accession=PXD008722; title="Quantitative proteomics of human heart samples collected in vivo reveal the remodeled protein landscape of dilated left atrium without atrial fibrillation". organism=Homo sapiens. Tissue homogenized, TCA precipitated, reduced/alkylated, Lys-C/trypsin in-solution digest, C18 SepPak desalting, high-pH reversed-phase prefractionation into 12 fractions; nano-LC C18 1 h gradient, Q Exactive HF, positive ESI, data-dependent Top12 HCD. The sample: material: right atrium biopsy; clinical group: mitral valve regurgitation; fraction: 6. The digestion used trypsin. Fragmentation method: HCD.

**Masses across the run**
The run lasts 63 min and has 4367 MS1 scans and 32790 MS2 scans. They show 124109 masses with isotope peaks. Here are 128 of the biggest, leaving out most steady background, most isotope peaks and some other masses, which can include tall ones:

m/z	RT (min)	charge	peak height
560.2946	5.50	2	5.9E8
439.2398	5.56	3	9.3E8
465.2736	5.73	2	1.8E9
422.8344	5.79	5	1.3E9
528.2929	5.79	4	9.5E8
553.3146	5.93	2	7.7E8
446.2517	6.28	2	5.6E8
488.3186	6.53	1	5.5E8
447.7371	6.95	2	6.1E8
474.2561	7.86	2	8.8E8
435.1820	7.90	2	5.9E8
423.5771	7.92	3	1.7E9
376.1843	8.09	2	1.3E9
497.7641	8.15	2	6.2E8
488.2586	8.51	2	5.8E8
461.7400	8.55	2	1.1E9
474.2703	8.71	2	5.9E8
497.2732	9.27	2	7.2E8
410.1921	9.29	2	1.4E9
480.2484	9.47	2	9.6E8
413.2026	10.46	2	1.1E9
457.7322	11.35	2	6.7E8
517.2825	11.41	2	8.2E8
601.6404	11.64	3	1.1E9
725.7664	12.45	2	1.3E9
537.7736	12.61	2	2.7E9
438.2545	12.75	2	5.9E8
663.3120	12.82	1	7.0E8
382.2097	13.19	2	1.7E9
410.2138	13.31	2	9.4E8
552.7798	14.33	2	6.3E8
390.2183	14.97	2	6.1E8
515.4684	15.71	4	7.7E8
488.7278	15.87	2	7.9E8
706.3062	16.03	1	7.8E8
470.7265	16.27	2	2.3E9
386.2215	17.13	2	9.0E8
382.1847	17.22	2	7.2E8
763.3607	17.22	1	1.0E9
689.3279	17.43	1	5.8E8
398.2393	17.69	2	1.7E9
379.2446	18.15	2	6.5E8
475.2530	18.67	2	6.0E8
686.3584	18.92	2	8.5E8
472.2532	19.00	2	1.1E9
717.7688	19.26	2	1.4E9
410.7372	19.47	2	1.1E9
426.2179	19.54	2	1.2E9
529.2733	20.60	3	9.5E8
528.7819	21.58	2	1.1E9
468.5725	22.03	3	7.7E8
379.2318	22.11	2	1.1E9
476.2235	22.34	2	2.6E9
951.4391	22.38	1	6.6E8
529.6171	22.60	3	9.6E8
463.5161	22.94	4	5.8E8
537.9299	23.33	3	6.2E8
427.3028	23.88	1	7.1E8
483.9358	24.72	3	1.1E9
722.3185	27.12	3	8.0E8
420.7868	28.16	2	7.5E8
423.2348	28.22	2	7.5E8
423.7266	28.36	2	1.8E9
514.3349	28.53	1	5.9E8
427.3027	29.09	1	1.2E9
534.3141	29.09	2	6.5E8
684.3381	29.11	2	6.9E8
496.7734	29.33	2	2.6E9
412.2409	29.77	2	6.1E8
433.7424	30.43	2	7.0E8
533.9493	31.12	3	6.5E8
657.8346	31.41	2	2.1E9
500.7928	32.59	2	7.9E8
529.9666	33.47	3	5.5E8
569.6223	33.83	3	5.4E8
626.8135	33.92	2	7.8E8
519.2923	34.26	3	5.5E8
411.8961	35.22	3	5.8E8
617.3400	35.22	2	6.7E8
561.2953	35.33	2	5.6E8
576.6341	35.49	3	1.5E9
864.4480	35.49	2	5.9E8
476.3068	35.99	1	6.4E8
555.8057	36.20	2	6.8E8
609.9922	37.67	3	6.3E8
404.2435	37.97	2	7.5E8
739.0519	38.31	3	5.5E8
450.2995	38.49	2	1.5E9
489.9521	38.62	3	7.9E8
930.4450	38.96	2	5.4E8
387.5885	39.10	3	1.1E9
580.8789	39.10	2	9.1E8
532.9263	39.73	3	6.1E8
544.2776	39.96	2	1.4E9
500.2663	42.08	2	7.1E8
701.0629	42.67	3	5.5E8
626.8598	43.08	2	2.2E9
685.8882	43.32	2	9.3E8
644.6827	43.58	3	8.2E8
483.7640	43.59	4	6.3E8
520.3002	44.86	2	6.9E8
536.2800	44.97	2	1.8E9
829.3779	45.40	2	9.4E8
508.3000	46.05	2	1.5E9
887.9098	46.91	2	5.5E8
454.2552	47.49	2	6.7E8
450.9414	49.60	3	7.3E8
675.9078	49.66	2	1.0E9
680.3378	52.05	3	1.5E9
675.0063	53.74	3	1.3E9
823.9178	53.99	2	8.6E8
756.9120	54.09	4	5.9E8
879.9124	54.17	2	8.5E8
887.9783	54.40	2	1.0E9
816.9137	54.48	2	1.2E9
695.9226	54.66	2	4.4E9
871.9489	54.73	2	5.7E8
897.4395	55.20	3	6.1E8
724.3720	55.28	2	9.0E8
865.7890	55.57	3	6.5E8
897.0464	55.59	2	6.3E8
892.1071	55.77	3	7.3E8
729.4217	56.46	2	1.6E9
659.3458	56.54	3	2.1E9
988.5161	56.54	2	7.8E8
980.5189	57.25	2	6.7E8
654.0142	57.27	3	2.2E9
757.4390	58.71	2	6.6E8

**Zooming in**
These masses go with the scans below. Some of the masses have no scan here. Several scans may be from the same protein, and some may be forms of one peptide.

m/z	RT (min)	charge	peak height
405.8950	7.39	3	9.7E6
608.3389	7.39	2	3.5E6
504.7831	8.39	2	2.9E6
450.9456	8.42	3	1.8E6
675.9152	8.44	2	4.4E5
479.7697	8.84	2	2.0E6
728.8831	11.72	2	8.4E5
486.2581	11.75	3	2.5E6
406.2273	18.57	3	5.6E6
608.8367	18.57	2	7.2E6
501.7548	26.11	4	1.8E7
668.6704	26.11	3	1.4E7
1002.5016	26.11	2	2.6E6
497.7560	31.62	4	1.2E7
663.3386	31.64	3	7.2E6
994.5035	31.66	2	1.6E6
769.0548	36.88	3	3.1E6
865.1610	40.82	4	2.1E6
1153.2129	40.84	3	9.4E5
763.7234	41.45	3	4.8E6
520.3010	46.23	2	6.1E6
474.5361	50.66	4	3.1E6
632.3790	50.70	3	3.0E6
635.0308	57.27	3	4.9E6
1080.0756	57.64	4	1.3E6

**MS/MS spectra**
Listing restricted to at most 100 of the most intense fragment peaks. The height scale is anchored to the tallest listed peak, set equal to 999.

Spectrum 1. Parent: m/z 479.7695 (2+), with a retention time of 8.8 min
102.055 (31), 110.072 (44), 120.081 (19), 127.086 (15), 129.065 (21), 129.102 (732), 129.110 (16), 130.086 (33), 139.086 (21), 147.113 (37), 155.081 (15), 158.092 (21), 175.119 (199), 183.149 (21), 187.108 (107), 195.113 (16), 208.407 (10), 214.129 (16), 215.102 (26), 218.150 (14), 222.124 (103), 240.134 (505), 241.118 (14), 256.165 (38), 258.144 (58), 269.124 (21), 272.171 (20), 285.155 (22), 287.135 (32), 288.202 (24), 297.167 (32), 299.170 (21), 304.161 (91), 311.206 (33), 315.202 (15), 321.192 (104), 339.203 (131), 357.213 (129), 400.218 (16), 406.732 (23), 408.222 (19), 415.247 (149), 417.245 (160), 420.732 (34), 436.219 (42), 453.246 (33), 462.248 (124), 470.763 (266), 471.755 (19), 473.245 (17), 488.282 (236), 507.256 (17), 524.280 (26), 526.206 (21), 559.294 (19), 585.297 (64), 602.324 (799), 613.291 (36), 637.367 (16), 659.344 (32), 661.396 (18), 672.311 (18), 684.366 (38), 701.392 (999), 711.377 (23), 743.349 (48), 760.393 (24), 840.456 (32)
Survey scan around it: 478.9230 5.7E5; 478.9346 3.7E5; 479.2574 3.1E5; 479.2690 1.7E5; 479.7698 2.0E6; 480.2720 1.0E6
Annotation:
y6+	701.392
y5+	602.324
b2-H2O+	240.134
precursor-H2O++	470.763
y4+	488.282
y1+	175.119
y3+	417.245
y7++	415.247
b3-H2O+	339.203
b3+	357.213
y2+	304.161
y5-NH3+	585.297
b2+	258.144
y6-NH3+	684.366
b4-H2O+	453.246
y2-NH3+	287.135
a1+	102.055
b5-H2O+	524.280
y7-NH3++	406.732
int(VNA)	285.155
y1-NH3+	158.092
int(NAI)	299.170
b6-H2O+	637.367
y3-NH3+	400.218
b2-NH3+	241.118
Peptide matches:
1. EKVNAIER 99%
Source protein: Dystrophin (DMD, P11532)

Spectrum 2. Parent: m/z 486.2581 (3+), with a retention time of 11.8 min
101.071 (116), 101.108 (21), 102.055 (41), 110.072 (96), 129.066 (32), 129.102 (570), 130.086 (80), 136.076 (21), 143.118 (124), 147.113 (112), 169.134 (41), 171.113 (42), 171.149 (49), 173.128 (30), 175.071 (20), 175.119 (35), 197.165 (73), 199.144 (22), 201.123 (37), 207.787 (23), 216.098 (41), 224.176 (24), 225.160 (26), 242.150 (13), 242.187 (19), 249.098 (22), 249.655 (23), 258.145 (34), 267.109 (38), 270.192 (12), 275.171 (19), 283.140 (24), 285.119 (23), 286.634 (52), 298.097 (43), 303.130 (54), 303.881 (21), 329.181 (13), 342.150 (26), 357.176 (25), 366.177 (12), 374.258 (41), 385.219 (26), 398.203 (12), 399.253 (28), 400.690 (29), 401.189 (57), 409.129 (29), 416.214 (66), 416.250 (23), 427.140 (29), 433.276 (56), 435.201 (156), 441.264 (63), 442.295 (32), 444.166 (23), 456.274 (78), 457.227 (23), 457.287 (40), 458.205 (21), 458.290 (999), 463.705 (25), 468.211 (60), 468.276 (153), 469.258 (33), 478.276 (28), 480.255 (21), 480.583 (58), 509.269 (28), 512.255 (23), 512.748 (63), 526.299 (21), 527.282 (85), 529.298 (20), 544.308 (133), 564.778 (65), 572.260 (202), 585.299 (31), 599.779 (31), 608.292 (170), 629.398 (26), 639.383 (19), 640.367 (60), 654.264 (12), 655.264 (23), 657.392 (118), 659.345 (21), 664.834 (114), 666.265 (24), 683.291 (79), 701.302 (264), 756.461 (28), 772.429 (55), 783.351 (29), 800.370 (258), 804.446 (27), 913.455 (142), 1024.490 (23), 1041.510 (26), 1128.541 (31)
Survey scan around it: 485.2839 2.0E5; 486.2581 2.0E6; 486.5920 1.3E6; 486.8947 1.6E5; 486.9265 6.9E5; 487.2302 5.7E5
Annotation:
y1-H2O+	129.102
y5+	701.302
y6+	800.370
y4+	572.260
y10++	608.292
y3+	435.201
y7+	913.455
b5+	544.308
b6+	657.392
immonium Q	101.071
y11++	664.834
y1+	147.113
immonium H	110.072
b5-NH3+	527.282
y1-NH3+	130.086
y5-H2O+	683.291
int(LSSQ)	416.214
y9++	564.778
y8-NH3++	512.748
b6-NH3+	640.367
precursor-NH3+++	480.583
int(SSQ)	303.130
y4++	286.634
int(HC[Carbamidomethyl])	298.097
int(SQ)	216.098
immonium E	102.055
int(EH)	267.109
int(LS)	201.123
y2-NH3+	258.145
y10-NH3++	599.779
y9+	1128.541
int(LS-CO)	173.128
y6-NH3+	783.351
y6++	400.690
int(EHC[Carbamidomethyl]-H2O)	409.129
int(EHC[Carbamidomethyl])	427.140
b7+	756.461
y8+	1041.510
b2-NH3+	225.160
y5-H2O++	342.150
a6+	629.398
b2-H2O+	224.176
y7++	457.227
y8-NH3+	1024.490
y8-H2O++	512.255
b4+	416.250
int(SSQ-H2O)	285.119
int(EH-H2O)	249.098
b5-H2O+	526.299
precursor-H2O+++	480.255
a1+	101.108
int(SS)	175.071
y2+	275.171
b2+	242.187
b6-H2O+	639.383
int(QL)	242.150
int(SQL)	329.181
int(VEH)	366.177
Peptide matches:
1. KLSSQLVEHC[Carbamidomethyl]QK 99%
Source protein: Dystrophin (DMD, P11532)

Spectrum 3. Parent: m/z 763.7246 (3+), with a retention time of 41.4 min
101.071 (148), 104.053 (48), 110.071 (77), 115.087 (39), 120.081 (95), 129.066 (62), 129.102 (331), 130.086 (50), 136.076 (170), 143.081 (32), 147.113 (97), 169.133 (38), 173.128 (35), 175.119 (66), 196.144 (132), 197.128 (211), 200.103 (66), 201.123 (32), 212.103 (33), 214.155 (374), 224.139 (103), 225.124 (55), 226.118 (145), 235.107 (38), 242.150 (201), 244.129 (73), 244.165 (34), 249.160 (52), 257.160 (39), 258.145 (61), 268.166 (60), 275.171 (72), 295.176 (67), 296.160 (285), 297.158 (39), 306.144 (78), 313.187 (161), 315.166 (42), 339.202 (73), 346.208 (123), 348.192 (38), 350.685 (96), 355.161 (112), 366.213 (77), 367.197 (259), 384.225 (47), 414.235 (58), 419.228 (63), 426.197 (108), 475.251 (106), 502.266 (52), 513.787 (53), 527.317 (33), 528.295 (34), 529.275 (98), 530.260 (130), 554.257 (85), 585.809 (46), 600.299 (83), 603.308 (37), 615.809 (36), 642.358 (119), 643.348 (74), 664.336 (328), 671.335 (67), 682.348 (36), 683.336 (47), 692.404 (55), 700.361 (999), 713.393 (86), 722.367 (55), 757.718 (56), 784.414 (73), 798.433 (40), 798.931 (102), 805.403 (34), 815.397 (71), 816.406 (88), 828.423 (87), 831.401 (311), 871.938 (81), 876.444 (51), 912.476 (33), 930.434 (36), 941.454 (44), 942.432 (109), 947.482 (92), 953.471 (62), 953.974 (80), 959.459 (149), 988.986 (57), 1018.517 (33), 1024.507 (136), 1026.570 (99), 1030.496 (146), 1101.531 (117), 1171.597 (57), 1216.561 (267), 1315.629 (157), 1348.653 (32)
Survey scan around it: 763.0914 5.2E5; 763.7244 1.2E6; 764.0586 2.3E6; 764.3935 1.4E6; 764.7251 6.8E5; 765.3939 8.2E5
Annotation:
y6+	700.361
a2+	214.155
y1-H2O+	129.102
y7+	831.401
b3-NH3+	296.160
y11+	1216.561
b4-NH3+	367.197
b2+	242.150
immonium Y	136.076
b3+	313.187
y12+	1315.629
y8+	959.459
a1+	101.071
y9+	1030.496
int(PQ)	226.118
y19++	1024.507
b5-NH3+	530.260
y3+	346.208
b6-H2O+	642.358
y10+	1101.531
int(PQE)	355.161
y8-NH3+	942.432
int(PQEA)	426.197
y4+	475.251
b2-H2O+	224.139
b5-H2O+	529.275
y1+	147.113
y6++	350.685
b8-H2O+	828.423
b7-H2O+	713.393
int(PQEAQ)	554.257
y16++	871.938
y17++ M+1	953.974
int(AAY)	306.144
b4-H2O+	366.213
b6-NH3+	643.348
int(DK)	244.129
y2+	275.171
y15++	815.397
b3-H2O+	295.176
int(AQ)	200.103
int(LAAY)	419.228
y17++	953.471
y2-NH3+	258.145
int(ADKV)	414.235
b11-NH3+	1171.597
y18++	988.986
precursor-H2O+++	757.718
b2-NH3+	225.124
y13++	722.367
y1-NH3+	130.086
immonium M	104.053
y6-NH3+	683.336
b4+	384.225
b11-H2O++	585.809
y8-H2O+	941.454
int(ADK)	315.166
y2-H2O+	257.160
int(AA-CO)	115.087
int(AYI)	348.192
int(AY)	235.107
y5+	603.308
y6-H2O+	682.348
b10-H2O++	528.295
int(AA)	143.081
Peptide matches:
1. QLAAYIADKVDAAQMPQEAQK 99%
Source protein: Dystrophin (DMD, P11532)

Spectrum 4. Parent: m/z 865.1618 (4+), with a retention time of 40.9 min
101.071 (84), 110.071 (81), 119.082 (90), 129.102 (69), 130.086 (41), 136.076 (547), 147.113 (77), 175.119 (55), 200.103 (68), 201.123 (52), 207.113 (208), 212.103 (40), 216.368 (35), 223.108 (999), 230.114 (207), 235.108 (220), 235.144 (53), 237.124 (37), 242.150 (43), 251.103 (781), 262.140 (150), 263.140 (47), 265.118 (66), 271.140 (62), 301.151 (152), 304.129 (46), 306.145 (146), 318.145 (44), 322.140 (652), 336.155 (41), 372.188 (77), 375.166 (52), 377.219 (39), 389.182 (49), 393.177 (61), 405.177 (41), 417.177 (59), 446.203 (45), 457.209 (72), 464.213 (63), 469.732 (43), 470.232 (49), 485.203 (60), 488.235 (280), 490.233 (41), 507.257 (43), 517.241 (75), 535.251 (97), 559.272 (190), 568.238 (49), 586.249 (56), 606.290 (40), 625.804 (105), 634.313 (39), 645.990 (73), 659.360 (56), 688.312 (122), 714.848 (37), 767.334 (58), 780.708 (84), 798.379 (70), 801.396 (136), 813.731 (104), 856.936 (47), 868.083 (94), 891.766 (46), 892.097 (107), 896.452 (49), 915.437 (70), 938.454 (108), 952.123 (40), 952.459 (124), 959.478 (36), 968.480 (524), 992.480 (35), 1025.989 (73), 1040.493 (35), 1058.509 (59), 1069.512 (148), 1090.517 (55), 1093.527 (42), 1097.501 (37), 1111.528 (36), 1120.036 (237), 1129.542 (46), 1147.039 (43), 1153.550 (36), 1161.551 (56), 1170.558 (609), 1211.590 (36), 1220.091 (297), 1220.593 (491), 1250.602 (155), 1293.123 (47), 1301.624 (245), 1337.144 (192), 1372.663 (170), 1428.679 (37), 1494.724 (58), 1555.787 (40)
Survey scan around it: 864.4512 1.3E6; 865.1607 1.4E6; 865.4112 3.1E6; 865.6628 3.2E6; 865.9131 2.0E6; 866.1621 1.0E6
Annotation:
a2+	223.108
b2+	251.103
b3+	322.140
y21++	1170.558
immonium Y	136.076
y17++	968.480
y22++ M+1	1220.593
y22++	1220.091
y4+	488.235
y23++	1301.624
y20++	1120.036
int(YA)	235.108
int(YA-CO)	207.113
int(TQ)	230.114
y24++	1337.144
y5+	559.272
y25++	1372.663
y11+	1250.602
int(TQA)	301.151
y2+	262.140
y19++	1069.512
int(AAY)	306.145
y7+	801.396
y6+	688.312
y8+	938.454
y24+++ M+1	892.097
y11++	625.804
y22+++	813.731
y23+++	868.083
y21+++	780.708
immonium Q	101.071
immonium H	110.071
y1+	147.113
int(TQAA)	372.188
y17+++	645.990
y18++	1025.989
a4+	457.209
y25+++	915.437
y1-H2O+	129.102
int(QA)	200.103
int(YT)	265.118
int(AYTQ)	464.213
int(QAA)	271.140
int(YTQ)	393.177
b4+	485.203
b7-H2O+	767.334
y13+	1494.724
b5+	586.249
y21-H2O++	1161.551
int(YV-CO)	235.144
int(YTQ-H2O)	375.166
int(VT)	201.123
b5-H2O+	568.238
int(DPTR)	470.232
int(YV)	263.140
y23-NH3++	1293.123
y24+++	891.766
b3-H2O+	304.129
int(AYT-H2O)	318.145
y8++	469.732
y1-NH3+	130.086
int(AYT)	336.155
int(TQ-H2O)	212.103
int(YT-CO)	237.124
y20-NH3++	1111.528
y17-H2O++	959.478
y22-NH3++	1211.590
y10+	1153.550
Peptide matches:
1. SYAYTQAAYVTTSDPTRSPFPSQHLEAPEDK 99%
Source protein: Dystrophin (DMD, P11532)

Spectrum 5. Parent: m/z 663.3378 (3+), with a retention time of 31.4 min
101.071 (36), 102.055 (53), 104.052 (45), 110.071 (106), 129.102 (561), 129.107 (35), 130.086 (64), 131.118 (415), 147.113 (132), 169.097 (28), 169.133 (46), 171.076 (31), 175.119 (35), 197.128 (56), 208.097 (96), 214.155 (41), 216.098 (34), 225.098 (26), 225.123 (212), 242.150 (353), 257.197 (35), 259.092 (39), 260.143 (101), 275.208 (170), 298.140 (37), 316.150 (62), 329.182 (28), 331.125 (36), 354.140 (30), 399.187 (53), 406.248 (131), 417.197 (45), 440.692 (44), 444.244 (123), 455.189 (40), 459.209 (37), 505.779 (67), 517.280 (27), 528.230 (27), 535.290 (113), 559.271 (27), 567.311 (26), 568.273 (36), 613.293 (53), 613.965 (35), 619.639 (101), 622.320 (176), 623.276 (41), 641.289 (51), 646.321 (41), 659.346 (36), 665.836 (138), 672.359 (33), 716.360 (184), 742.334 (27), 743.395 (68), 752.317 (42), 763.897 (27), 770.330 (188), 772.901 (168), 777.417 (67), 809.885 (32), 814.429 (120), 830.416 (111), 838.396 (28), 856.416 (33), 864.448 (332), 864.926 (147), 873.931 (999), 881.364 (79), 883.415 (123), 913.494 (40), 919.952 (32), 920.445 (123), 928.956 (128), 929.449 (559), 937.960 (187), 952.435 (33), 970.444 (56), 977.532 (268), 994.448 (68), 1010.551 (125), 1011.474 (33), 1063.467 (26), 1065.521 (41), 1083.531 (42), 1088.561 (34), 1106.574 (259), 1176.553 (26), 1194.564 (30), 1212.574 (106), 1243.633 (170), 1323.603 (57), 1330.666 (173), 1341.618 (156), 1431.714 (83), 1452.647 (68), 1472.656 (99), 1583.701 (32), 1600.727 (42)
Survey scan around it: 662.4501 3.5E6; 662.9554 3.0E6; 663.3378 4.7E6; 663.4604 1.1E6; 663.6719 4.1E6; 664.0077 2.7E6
Annotation:
y15++	873.931
y1-H2O+	129.102
y16-NH3++	929.449
b2+	242.150
y7+	864.448
y8+	977.532
y9+	1106.574
b2-NH3+	225.123
y16++	937.960
y12++	716.360
y10++	622.320
y11+	1330.666
y2+	275.208
y10+	1243.633
y13++	772.901
y15-H2O++	864.926
y11++	665.836
y1+	147.113
y3+	406.248
y16-H2O++	928.956
y4+	535.290
y14++	830.416
immonium H	110.071
int(MK)	260.143
y12+	1431.714
b9-NH3+	994.448
y6+	777.417
y1-NH3+	130.086
immonium E	102.055
immonium M	104.052
int(SDLT)	417.197
y5-H2O+	646.321
a2+	214.155
int(TSHE)	455.189
int(EE)	259.092
int(SLEE)	459.209
immonium Q	101.071
int(QSD)	331.125
y2-H2O+	257.197
int(QS)	216.098
y9-H2O+	1088.561
b9+	1011.474
int(SHE)	354.140
b11-NH3+	1194.564
b3+	329.182
y13-H2O++	763.897
y4-H2O+	517.280
int(SH)	225.098
Peptide matches:
1. IQSDLTSHEISLEEMKK 99%
Source protein: Dystrophin (DMD, P11532)
Likely also present: VSEPVAALDPAEK, 2+, precursor 663.35. Ions: b3+ 316.150, y4+ 444.244, y5+ 559.271, y6+ 672.359, y7+ 743.395, y8+ 814.429, y9+ 913.494, y10+ 1010.551

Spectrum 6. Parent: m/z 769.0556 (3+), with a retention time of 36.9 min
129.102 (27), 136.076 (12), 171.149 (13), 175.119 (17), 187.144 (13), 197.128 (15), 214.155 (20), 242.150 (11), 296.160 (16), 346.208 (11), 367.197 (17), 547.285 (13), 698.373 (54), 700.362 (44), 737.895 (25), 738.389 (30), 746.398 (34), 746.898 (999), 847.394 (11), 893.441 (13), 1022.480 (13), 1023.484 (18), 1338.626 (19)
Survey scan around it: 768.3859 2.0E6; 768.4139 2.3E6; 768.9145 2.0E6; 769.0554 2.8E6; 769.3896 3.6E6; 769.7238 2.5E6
Against scan 3, this peptide measures about 15.99 Da heavier. Shared peaks include that scan's b2+, y3+ and y6+. Moved by the same mass: that scan's y7+ to 847.394.
Annotation:
y6+	700.362
y1-H2O+	129.102
a2+	214.155
b4-NH3+	367.197
b3-NH3+	296.160
b5+	547.285
immonium Y	136.076
b2+	242.150
y3+	346.208
y7+	847.394
Peptide matches:
1. QLAAYIADKVDAAQM[Oxidation]PQEAQK 90%
Source protein: Dystrophin (DMD, P11532)

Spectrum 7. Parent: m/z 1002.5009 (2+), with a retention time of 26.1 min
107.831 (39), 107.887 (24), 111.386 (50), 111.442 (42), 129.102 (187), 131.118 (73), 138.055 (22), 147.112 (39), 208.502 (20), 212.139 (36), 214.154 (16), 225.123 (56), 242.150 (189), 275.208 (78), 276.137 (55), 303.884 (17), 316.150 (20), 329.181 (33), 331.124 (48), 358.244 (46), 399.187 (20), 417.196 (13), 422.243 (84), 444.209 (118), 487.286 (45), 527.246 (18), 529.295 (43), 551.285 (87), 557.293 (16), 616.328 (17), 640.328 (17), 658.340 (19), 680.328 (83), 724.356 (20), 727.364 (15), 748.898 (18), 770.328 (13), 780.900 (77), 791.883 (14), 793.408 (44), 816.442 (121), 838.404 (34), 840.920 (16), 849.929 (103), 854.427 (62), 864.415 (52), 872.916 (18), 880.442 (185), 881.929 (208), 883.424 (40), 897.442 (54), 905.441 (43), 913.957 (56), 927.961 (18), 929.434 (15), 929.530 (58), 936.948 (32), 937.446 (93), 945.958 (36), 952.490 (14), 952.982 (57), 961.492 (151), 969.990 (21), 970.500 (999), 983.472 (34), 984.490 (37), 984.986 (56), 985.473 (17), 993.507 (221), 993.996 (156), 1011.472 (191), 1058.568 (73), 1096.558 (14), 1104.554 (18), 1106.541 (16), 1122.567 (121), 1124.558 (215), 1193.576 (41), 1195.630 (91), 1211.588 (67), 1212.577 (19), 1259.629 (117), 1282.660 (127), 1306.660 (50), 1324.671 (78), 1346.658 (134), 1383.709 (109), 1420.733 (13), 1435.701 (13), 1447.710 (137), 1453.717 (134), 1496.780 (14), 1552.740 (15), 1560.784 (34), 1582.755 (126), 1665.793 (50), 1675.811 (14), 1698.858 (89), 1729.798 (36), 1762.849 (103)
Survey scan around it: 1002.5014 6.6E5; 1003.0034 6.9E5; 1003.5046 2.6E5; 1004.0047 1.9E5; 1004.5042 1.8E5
Relative to scan 5, this peptide measures about 16.00 Da heavier. The peaks in common include that scan's b2+, b3+, b9+, y1+ and y2+. Shifted by that mass: scan 5's y3+ to 422.243, y4+ to 551.285, y6+ to 793.408, y7+ to 880.442, y9+ to 1122.567.
Annotation:
precursor-CH4SO++	970.500
b10+	1124.558
y15++	881.929
b9+	1011.472
b2+	242.150
y1-H2O+	129.102
y7+	880.442
precursor-NH3++	993.996
y12+	1447.710
b13+	1453.717
y11+	1346.658
y11-CH4SO+	1282.660
b14+	1582.755
y9+	1122.567
y7-CH4SO+	816.442
b4+	444.209
y10+	1259.629
y12-CH4SO+	1383.709
y15+	1762.849
y15-CH4SO++	849.929
y16-NH3++	937.446
y10-CH4SO+	1195.630
y15-CH4SO+	1698.858
y4+	551.285
y3+	422.243
y5+	680.328
y2+	275.208
b12+	1324.671
y13++	780.900
y9-CH4SO+	1058.568
b11+	1211.588
y8-CH4SO+	929.530
b2-NH3+	225.123
y16-CH4SO++	913.957
int(M[Oxidation]K)	276.137
b8-H2O+	864.415
b12-H2O+	1306.660
b15-CH4SO+	1665.793
int(QSD)	331.124
y3-CH4SO+	358.244
y4-CH4SO+	487.286
y6+	793.408
a5+	529.295
b11-H2O+	1193.576
y1+	147.112
b15+	1729.798
y16++	945.958
a9+	983.472
y13+	1560.784
b3+	329.181
y16-H2O++	936.948
y12++	724.356
int(SDL)	316.150
b6+	658.340
y15-H2O++	872.916
y13-CH4SO++	748.898
y9-H2O+	1104.554
b6-H2O+	640.328
y5-CH4SO+	616.328
a2+	214.154
b10-H2O+	1106.541
b5+	557.293
b13++	727.364
y14+	1675.811
a10+	1096.558
b14++	791.883
b13-H2O+	1435.701
int(SDLT)	417.196
Peptide matches:
1. IQSDLTSHEISLEEM[Oxidation]KK 99%
Source protein: Dystrophin (DMD, P11532)

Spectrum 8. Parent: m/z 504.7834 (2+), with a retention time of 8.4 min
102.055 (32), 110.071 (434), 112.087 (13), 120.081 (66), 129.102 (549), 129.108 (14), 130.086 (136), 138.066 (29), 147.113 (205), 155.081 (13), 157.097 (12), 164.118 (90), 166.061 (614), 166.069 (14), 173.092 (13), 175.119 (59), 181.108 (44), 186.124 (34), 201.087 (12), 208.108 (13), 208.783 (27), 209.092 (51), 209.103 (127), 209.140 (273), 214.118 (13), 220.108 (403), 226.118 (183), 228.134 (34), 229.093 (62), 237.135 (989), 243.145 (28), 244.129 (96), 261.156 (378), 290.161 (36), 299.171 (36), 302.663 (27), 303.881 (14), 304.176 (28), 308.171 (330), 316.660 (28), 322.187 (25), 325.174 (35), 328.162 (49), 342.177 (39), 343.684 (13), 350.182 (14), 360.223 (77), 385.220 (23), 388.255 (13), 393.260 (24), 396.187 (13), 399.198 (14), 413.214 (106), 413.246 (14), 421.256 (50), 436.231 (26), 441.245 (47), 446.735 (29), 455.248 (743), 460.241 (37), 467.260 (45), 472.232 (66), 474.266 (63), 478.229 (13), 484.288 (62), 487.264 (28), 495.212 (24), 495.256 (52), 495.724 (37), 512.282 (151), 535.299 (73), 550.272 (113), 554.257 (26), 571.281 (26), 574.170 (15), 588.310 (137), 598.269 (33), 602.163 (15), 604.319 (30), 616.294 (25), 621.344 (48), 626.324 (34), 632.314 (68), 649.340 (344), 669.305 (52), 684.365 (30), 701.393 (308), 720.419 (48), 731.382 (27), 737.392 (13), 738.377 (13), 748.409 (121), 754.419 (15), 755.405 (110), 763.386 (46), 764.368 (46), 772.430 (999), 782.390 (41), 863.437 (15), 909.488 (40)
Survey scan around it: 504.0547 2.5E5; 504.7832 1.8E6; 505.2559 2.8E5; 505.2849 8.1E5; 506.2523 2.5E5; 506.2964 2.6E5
Annotation:
y7+	772.430
b2+	237.135
y8++	455.248
y1-H2O+	129.102
immonium H	110.071
y2+	261.156
b6+	649.340
b3+	308.171
y6+	701.393
a2+	209.140
y1+	147.113
y5+	588.310
y1-NH3+	130.086
int(HA)	209.103
b7+	748.409
y7-NH3+	755.405
int(ALNN)	413.214
y2-NH3+	244.129
y3+	360.223
b5+	535.299
b6-NH3+	632.314
y4+	474.266
int(NN)	229.093
b4+	421.256
int(NNV)	328.162
a6+	621.344
a7+	720.419
int(LNNV)	441.245
int(HA-CO)	181.108
y8+	909.488
int(LNN)	342.177
int(ALN)	299.171
b3-H2O+	290.161
b6++	325.174
int(LN)	228.134
int(NV-CO)	186.124
y6-NH3+	684.365
y8-NH3++	446.735
b6-NH3++	316.660
y2-H2O+	243.145
b7-NH3+	731.382
int(HALN)	436.231
y5-NH3+	571.281
int(HAL)	322.187
a4+	393.260
int(NV)	214.118
Peptide matches:
1. VHALNNVNK 99%
Source protein: Dystrophin (DMD, P11532)

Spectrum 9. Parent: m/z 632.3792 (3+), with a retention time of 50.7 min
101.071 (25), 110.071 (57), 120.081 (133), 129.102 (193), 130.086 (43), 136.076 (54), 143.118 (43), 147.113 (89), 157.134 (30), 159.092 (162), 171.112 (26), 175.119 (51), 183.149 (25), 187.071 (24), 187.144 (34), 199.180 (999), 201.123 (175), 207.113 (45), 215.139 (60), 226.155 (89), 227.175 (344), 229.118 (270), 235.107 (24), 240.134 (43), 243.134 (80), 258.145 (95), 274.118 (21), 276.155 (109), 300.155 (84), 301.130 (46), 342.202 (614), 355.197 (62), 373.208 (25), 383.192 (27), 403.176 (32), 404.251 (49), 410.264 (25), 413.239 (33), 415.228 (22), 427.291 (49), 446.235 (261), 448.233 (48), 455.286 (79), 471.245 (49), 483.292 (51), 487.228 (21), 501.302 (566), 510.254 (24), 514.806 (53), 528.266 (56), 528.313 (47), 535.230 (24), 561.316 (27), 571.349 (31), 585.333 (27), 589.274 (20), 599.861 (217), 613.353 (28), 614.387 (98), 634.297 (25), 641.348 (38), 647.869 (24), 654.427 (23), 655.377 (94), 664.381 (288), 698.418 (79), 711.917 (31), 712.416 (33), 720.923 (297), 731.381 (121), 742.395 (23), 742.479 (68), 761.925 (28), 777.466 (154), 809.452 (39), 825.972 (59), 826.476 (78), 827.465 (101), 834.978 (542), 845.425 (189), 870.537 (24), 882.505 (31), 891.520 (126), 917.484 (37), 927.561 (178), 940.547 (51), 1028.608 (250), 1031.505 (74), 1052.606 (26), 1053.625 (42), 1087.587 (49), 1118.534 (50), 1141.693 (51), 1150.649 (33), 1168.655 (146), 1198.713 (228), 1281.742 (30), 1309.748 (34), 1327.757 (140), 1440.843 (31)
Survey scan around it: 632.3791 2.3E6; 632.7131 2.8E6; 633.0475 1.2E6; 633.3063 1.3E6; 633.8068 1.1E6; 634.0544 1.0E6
Annotation:
a2+	199.180
b3+	342.202
y4+	501.302
y15++	834.978
b2+	227.175
y13++	720.923
y12++	664.381
int(LD)	229.118
y9+	1028.608
y11+	1198.713
y11++	599.861
y1-H2O+	129.102
y8+	927.561
int(LD-CO)	201.123
y14++	777.466
y12+	1327.757
y16++	891.520
y2+	276.155
y5+	614.387
y2-H2O+	258.145
y12-H2O++	655.377
y1+	147.113
int(PK)	226.155
int(LEG)	300.155
int(LE)	243.134
b4+	455.286
y15-H2O++ M+1	826.476
y6+	742.479
int(PKE)	355.197
int(LT)	215.139
y15-H2O++	825.972
y9++	514.806
y10+	1141.693
y4-H2O+	483.292
y3+	404.251
int(DLLE)	471.245
a4+	427.291
y1-NH3+	130.086
int(GL-CO)	143.118
y12-H2O+	1309.748
int(LT-CO)	187.144
y13-NH3++	712.416
int(LLEG)	413.239
y13+	1440.843
y10++	571.349
y13-H2O++	711.917
b12+	1281.742
int(GL)	171.112
immonium Q	101.071
int(EG)	187.071
y7+	870.537
int(TGQK)	415.228
Peptide matches:
1. LLDLLEGLTGQKLPKEK 99%
Source protein: Dystrophin (DMD, P11532)

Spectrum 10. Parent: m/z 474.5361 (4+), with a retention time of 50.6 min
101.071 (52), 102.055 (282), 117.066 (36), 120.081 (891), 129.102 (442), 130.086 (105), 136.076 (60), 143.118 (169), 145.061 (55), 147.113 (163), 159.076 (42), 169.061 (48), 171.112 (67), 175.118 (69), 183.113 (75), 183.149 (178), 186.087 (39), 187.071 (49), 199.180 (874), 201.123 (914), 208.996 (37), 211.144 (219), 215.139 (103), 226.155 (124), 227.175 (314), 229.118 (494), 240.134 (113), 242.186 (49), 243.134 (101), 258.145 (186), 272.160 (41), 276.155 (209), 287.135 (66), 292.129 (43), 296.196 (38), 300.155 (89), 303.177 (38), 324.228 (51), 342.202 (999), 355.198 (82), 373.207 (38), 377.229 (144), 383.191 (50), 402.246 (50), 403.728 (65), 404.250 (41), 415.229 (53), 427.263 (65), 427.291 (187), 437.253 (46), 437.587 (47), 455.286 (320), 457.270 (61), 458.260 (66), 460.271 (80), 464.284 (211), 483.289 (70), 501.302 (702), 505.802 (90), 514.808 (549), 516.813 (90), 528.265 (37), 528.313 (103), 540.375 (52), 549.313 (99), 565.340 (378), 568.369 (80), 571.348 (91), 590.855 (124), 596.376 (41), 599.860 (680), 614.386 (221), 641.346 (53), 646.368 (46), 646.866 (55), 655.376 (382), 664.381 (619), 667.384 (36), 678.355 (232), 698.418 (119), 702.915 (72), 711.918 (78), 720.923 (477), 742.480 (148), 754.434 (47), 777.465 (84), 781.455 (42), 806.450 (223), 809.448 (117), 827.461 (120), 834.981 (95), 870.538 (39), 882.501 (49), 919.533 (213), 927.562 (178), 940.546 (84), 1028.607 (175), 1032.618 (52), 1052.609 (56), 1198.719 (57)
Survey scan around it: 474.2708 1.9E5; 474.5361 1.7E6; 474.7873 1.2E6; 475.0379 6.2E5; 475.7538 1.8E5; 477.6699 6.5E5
Same neutral mass as scan 9, in a different charge state and at about the same time. Shared peaks include that scan's y9++, y10++, y11+, y11++, y12++, y13++, y14++ and y15++.
Annotation:
b3+	342.202
int(LD-CO)	201.123
a2+	199.180
y4+	501.302
y11++	599.860
y12++	664.381
y9++	514.808
int(LD)	229.118
y13++	720.923
y1-H2O+	129.102
y12-H2O++	655.376
b4+	455.286
b2+	227.175
immonium E	102.055
y5+	614.386
int(LP)	211.144
y8++	464.284
y2+	276.155
a4+	427.291
y2-H2O+	258.145
int(LP-CO)	183.149
y8+	927.562
y9+	1028.607
int(GL-CO)	143.118
y1+	147.113
y6+	742.480
y11-H2O++	590.855
int(PK)	226.155
y1-NH3+	130.086
int(LT)	215.139
int(LE)	243.134
y15++	834.981
y10++	571.348
y9-H2O++	505.802
int(LEG)	300.155
y14++	777.465
int(PKE)	355.198
b5+	568.369
y13-H2O++	711.918
y4-H2O+	483.289
int(GL)	171.112
int(TGQ)	287.135
y7-NH3++	427.263
y11+	1198.719
int(TGQK)	415.229
immonium Q	101.071
a5+	540.375
int(KL)	242.186
int(EG)	187.071
int(EG-H2O)	169.061
b7+	754.434
int(TG)	159.076
y5-H2O+	596.376
y3+	404.250
int(GLT)	272.160
int(GQ)	186.087
y7+	870.538
Peptide matches:
1. LLDLLEGLTGQKLPKEK 99%
Source protein: Dystrophin (DMD, P11532)

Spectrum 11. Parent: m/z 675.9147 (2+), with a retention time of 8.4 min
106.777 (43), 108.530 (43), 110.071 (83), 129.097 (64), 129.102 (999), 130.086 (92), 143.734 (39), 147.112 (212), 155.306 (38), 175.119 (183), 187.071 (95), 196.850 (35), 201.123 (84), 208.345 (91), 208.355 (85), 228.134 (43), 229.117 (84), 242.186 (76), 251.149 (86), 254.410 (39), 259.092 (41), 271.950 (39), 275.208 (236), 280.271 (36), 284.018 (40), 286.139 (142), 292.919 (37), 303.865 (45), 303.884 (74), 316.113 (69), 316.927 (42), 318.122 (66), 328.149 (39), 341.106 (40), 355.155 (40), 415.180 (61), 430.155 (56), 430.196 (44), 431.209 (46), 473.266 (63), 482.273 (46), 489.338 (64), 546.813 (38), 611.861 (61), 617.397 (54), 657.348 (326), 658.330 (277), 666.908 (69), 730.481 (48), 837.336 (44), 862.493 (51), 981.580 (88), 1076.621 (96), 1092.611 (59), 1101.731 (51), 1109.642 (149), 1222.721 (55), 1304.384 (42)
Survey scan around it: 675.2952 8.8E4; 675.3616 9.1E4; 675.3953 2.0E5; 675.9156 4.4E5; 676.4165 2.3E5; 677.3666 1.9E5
Annotation:
y1-H2O+	129.102
y2+	275.208
y1+	147.112
y9+	1109.642
b9+	1076.621
y1-NH3+	130.086
y8+	981.580
immonium H	110.071
b2+	242.186
precursor-H2O++	666.908
y4+	489.338
b8-H2O++	473.266
y10++	611.861
y9-NH3+	1092.611
y10+	1222.721
y5+	617.397
b7+	862.493
y6+	730.481
b8++	482.273
y9-NH3++	546.813
Peptide matches:
1. KIQNHIQTLKK 99%
Source protein: Dystrophin (DMD, P11532)

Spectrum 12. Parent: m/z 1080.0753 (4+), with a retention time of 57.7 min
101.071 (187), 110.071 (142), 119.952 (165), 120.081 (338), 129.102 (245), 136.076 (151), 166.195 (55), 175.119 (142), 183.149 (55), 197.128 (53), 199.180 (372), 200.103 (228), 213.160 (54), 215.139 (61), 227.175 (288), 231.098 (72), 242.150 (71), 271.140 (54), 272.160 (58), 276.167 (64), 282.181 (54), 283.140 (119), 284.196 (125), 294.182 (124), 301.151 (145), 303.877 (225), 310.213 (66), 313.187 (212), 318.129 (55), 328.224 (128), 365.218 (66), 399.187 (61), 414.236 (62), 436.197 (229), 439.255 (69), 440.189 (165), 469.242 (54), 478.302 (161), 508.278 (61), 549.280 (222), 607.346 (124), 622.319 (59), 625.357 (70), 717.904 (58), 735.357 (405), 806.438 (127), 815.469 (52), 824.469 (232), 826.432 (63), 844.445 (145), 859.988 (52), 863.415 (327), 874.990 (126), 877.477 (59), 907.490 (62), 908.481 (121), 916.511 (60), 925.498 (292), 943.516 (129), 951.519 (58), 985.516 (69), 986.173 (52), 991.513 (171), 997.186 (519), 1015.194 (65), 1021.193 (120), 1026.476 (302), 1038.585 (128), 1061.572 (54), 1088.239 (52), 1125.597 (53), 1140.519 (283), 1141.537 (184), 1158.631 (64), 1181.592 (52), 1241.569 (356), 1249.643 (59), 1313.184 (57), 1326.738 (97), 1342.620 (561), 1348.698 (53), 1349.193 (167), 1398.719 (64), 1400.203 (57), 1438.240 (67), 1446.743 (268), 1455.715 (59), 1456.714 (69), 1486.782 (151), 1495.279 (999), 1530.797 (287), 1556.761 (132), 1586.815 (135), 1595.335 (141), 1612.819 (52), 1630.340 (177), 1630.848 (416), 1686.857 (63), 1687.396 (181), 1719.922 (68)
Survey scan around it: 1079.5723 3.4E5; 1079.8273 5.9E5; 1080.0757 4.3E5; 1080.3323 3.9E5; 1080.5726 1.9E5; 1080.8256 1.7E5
Annotation:
y25++	1495.279
y10+	1342.620
y25+++	997.186
y28++ M+1	1630.848
y5+	735.357
a2+	199.180
y9+	1241.569
y6+	863.415
y7+	1026.476
b9-H2O+	925.498
b2+	227.175
y26++	1530.797
y8+	1140.519
y24++	1446.743
y3+	436.197
int(AQ)	200.103
y4+	549.280
int(IAQ)	313.187
immonium Q	101.071
y28++	1630.340
y22++ M+1	1349.193
y25-NH3++	1486.782
immonium Y	136.076
int(SVN)	301.151
b8+	844.445
y1+	175.119
y12+	1556.761
b9+	943.516
b3+	328.224
b10-H2O+	1038.585
int(VIA)	284.196
int(PPV)	294.182
int(SVN-H2O)	283.140
b13+	1326.738
int(TE)	231.098
b6-H2O+	625.357
b4-H2O+	439.255
y11+ M+1	1456.714
y24-NH3++	1438.240
int(APPV)	365.218
b3-H2O+	310.213
y2+	276.167
y29++	1686.857
b8-H2O+	826.432
int(NSVI)	414.236
int(LT)	215.139
int(PPVAQE)	622.319
y11+	1455.715
y21++	1313.184
int(TES)	318.129
int(AQA)	271.140
int(VI)	213.160
y22++	1348.698
int(PV)	197.128
Peptide matches:
1. LLTESVNSVIAQAPPVAQEALKKELETLTTNYQWLC[Carbamidomethyl]TR selected as M+2 99%
Source protein: Dystrophin (DMD, P11532)

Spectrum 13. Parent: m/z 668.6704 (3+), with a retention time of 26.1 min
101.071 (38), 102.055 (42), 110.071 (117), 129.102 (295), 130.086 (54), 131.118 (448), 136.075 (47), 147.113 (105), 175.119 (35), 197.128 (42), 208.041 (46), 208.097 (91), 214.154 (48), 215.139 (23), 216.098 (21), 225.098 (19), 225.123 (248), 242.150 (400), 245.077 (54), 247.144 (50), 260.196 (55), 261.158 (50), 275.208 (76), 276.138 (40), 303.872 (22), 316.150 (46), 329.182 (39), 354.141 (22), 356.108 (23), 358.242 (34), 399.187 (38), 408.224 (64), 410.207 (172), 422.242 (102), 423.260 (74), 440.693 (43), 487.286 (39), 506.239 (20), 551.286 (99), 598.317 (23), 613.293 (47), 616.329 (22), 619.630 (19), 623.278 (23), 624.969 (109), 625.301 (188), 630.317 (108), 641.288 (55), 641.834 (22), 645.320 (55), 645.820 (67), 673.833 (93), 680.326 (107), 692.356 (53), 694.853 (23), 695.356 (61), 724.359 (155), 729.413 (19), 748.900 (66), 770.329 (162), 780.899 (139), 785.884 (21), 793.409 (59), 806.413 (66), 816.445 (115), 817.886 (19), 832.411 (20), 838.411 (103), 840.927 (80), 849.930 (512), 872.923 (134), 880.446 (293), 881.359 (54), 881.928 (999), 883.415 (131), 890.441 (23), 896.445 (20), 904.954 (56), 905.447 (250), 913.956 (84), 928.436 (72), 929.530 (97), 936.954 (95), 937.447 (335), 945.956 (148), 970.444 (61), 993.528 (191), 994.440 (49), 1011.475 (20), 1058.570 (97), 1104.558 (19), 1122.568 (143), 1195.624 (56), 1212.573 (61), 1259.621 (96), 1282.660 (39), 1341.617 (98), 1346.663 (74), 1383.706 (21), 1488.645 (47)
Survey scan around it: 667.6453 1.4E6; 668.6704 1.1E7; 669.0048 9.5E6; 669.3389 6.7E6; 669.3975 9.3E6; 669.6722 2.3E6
Same neutral mass as scan 7, in a different charge state and at about the same time. Shared peaks include that scan's y7+, y9+, y10+, y11+, y12++, y13++, y15++ and y16++.
Annotation:
y15++	881.928
y15-CH4SO++	849.930
b2+	242.150
y16-NH3++	937.447
y1-H2O+	129.102
y7+	880.446
b2-NH3+	225.123
y8+	993.528
y12++	724.359
y16++	945.956
y9+	1122.568
y13++	780.899
y15-H2O++	872.923
immonium H	110.071
y7-CH4SO+	816.445
y10++	630.317
y5+	680.326
y1+	147.113
y14++	838.411
y3+	422.242
y4+	551.286
y9-CH4SO+	1058.570
y8-CH4SO+	929.530
y10+	1259.621
y16-H2O++	936.954
y11++	673.833
y16-CH4SO++	913.956
y2+	275.208
y11+	1346.663
y13-CH4SO++	748.900
y14-CH4SO++	806.413
y6+	793.409
y10-CH4SO+	1195.624
y1-NH3+	130.086
y12-CH4SO++	692.356
b9-NH3+	994.440
a2+	214.154
int(SDL)	316.150
int(LT-H2O)	197.128
immonium E	102.055
int(M[Oxidation]K)	276.138
y4-CH4SO+	487.286
b3+	329.182
y11-CH4SO+	1282.660
immonium Q	101.071
y3-CH4SO+	358.242
int(LT)	215.139
y10-CH4SO++	598.317
y11-CH4SO++	641.834
int(SHE)	354.141
y5-CH4SO+	616.329
y12-CH4SO+	1383.706
int(QS)	216.098
b9+	1011.475
b9++	506.239
y6-CH4SO+	729.413
int(SH)	225.098
y9-H2O+	1104.558
Peptide matches:
1. IQSDLTSHEISLEEM[Oxidation]KK 99%
Source protein: Dystrophin (DMD, P11532)

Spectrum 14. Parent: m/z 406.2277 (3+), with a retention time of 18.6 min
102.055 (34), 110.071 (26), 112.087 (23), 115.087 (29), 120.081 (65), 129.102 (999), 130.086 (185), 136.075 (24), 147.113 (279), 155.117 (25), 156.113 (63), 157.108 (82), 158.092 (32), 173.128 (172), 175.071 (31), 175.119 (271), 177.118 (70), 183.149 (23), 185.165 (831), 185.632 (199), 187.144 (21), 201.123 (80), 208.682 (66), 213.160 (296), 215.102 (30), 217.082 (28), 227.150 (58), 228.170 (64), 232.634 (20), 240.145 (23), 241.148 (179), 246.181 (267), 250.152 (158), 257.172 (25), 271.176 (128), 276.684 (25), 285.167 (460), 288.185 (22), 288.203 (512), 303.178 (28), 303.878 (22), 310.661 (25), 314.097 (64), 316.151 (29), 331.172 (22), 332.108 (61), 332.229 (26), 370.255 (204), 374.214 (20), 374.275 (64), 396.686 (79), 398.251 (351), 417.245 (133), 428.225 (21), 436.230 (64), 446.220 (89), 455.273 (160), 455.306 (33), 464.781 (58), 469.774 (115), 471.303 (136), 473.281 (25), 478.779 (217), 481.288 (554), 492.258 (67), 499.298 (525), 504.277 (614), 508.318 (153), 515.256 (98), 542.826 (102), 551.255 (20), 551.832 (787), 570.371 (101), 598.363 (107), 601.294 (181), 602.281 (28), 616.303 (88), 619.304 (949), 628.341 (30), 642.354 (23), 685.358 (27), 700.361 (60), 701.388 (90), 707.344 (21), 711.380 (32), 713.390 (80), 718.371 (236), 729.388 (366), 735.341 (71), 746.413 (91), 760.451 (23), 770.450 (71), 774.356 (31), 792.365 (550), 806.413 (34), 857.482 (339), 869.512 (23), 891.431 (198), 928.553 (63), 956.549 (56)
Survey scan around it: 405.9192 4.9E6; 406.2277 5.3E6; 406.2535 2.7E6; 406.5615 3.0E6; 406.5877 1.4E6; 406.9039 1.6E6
Annotation:
y5+	619.304
y4+	504.277
b4-H2O+	481.288
b4+	499.298
y2+	288.203
b2+	285.167
b3+	398.251
y1+	175.119
y6+	718.371
a3+	370.255
y5-H2O+	601.294
b4-H2O++	241.148
b4++	250.152
a4+	471.303
y3+	417.245
y2-NH3+	271.176
b5+	598.363
a5+	570.371
y1-H2O+	157.108
b6+	713.390
int(DSE-H2O)	314.097
int(DSE)	332.108
y6-H2O+	700.361
immonium E	102.055
y1-NH3+	158.092
int(TVD)	316.151
y5-NH3+	602.281
a2+	257.172
immonium R-NH3	112.087
Peptide matches:
1. RQITVDSEIR 99%
Source protein: Dystrophin (DMD, P11532)
Likely also present: LSVRGDTIKVK, 3+, precursor 405.92. Ions: y1+ 147.113, b2+ 201.123, y2+ 246.181, y3+ 374.275, b6+ 628.341, b7+ 729.388, y7+ 760.451

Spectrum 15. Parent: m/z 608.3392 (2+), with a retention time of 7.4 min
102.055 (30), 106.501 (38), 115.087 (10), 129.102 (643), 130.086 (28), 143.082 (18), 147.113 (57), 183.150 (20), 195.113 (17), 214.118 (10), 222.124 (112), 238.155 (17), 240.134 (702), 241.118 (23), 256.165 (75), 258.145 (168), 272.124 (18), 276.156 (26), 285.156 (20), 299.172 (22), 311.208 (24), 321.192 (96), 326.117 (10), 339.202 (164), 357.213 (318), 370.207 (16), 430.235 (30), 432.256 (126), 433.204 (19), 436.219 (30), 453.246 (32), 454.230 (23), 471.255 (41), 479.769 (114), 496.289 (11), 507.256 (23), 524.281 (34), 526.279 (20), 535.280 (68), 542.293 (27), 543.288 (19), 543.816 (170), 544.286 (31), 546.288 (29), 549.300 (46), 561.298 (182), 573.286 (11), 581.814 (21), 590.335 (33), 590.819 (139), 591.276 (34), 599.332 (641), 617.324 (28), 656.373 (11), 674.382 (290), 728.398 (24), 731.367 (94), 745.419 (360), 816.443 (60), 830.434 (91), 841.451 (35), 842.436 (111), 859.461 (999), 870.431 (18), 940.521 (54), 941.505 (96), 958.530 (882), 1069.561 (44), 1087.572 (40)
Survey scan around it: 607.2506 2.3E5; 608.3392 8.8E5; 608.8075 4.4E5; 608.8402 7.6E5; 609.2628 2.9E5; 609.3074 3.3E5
Compared with scan 1, this peptide measures about 257.14 Da heavier. The peaks in common include scan 1's b2+ and b3+. Shifted by that mass: that scan's y1+ to 432.256 (y3+ here), y2+ to 561.298 (y4+ here), y3+ to 674.382 (y5+ here), y4+ to 745.419 (y6+ here), y5+ to 859.461 (y7+ here).
Annotation:
y7+	859.461
y8+	958.530
b2-H2O+	240.134
y1-H2O+	129.102
precursor-H2O++	599.332
y6+	745.419
b3+	357.213
y5+	674.382
y4+	561.298
y9++	543.816
b2+	258.145
b3-H2O+	339.202
y3+	432.256
y8++	479.769
y7-NH3+	842.436
y8-NH3+	941.505
b9++	535.280
y1+	147.113
b8+	940.521
b9+	1069.561
b4+	471.255
y7-H2O+	841.451
b5-H2O+	524.281
b4-H2O+	453.246
a1+	102.055
y7++	430.235
y1-NH3+	130.086
b5+	542.293
y2+	276.156
y6-NH3+	728.398
b2-NH3+	241.118
b4-NH3+	454.230
int(NAI)	299.172
int(VNA)	285.156
b9-H2O++	526.279
y4-H2O+	543.288
y5-H2O+	656.373
int(VN)	214.118
Peptide matches:
1. EKVNAIEREK 99%
Source protein: Dystrophin (DMD, P11532)

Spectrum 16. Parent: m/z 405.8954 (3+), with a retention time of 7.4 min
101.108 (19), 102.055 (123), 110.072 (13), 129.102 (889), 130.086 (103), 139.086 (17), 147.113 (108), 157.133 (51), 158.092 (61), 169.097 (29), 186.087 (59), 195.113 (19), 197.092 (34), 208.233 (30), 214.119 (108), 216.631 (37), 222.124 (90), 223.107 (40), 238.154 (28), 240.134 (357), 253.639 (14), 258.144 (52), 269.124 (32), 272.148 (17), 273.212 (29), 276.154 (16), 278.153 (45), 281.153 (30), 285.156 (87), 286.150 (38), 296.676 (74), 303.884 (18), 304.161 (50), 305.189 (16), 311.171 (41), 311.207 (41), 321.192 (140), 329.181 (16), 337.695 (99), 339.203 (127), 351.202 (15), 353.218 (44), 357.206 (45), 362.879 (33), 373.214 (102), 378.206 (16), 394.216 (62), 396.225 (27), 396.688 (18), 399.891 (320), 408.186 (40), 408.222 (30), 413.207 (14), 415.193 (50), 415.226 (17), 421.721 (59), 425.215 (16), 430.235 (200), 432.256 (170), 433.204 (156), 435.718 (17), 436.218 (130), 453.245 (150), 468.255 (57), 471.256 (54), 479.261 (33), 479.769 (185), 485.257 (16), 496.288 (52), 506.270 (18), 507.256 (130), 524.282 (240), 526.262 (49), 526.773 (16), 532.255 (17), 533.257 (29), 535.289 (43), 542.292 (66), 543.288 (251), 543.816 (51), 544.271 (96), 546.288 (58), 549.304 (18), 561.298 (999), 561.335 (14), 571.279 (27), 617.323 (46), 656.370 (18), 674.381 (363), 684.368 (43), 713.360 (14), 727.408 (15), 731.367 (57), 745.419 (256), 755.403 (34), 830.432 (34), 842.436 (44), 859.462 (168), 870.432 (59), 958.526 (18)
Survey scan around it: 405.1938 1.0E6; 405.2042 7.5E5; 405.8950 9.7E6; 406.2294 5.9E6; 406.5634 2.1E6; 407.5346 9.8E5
The same neutral mass as scan 15, in a different charge state and at about the same time. Shared peaks include that scan's y4+, y5+, y6+, y7+, y7++, y8+, y8++ and y9++.
Annotation:
y4+	561.298
y1-H2O+	129.102
y5+	674.381
b2-H2O+	240.134
precursor-H2O+++	399.891
y6+	745.419
y4-H2O+	543.288
b5-H2O+	524.282
y7++	430.235
y8++	479.769
y3+	432.256
y7+	859.462
b4-H2O+	453.245
b3-H2O+	339.203
a1+	102.055
int(VN)	214.119
y1+	147.113
y1-NH3+	130.086
y6++	373.214
y5++	337.695
y4-NH3+	544.271
int(VNA)	285.156
b5+	542.292
int(NA-CO)	158.092
y7-NH3++	421.721
int(NA)	186.087
b4+	471.256
b2+	258.144
y9++	543.816
int(ERE)	415.193
y7-NH3+	842.436
b9++	535.289
int(ER)	286.150
y3++	216.631
y9+++	362.879
y4++	281.153
immonium K	101.108
y8+	958.526
y5-H2O+	656.370
y4-H2O++	272.148
y3-NH3+	415.226
y2+	276.154
b9-NH3++	526.773
y5-NH3++	329.181
y6-H2O+	727.408
Peptide matches:
1. EKVNAIEREK 99%
Source protein: Dystrophin (DMD, P11532)

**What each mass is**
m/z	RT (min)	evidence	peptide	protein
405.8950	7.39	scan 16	EKVNAIEREK	DMD
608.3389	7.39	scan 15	EKVNAIEREK	DMD
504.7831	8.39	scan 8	VHALNNVNK	DMD
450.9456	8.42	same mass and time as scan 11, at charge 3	KIQNHIQTLKK	DMD
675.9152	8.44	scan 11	KIQNHIQTLKK	DMD
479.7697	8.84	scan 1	EKVNAIER	DMD
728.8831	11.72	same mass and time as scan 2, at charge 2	KLSSQLVEHC[Carbamidomethyl]QK	DMD
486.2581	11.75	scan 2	KLSSQLVEHC[Carbamidomethyl]QK	DMD
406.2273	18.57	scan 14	RQITVDSEIR	DMD
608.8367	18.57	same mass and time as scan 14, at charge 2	RQITVDSEIR	DMD
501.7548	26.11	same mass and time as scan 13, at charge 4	IQSDLTSHEISLEEM[Oxidation]KK	DMD
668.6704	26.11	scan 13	IQSDLTSHEISLEEM[Oxidation]KK	DMD
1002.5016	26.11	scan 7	IQSDLTSHEISLEEM[Oxidation]KK	DMD
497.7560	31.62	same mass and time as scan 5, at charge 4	IQSDLTSHEISLEEMKK	DMD
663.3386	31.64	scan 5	IQSDLTSHEISLEEMKK	DMD
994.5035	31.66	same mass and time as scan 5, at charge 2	IQSDLTSHEISLEEMKK	DMD
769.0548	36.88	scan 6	QLAAYIADKVDAAQM[Oxidation]PQEAQK	DMD
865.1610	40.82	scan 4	SYAYTQAAYVTTSDPTRSPFPSQHLEAPEDK	DMD
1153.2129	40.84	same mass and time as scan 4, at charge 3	SYAYTQAAYVTTSDPTRSPFPSQHLEAPEDK	DMD
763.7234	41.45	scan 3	QLAAYIADKVDAAQMPQEAQK	DMD
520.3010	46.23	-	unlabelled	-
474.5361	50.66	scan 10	LLDLLEGLTGQKLPKEK	DMD
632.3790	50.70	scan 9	LLDLLEGLTGQKLPKEK	DMD
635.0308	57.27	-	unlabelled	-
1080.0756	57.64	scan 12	LLTESVNSVIAQAPPVAQEALKKELETLTTNYQWLC[Carbamidomethyl]TR selected as M+2	DMD

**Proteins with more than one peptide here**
- Scans 1, 2, 3, 4, 5, 6, 7, 8, 9, 10, 11, 12, 13, 14, 15 and 16: 11 peptides of Dystrophin (DMD, P11532). These scans cover residues 50-66, 71-79, 298-328, 712-721, 761-770, 1031-1042, 1052-1062, 1216-1253 and 1392-1429 of its 3685 residues.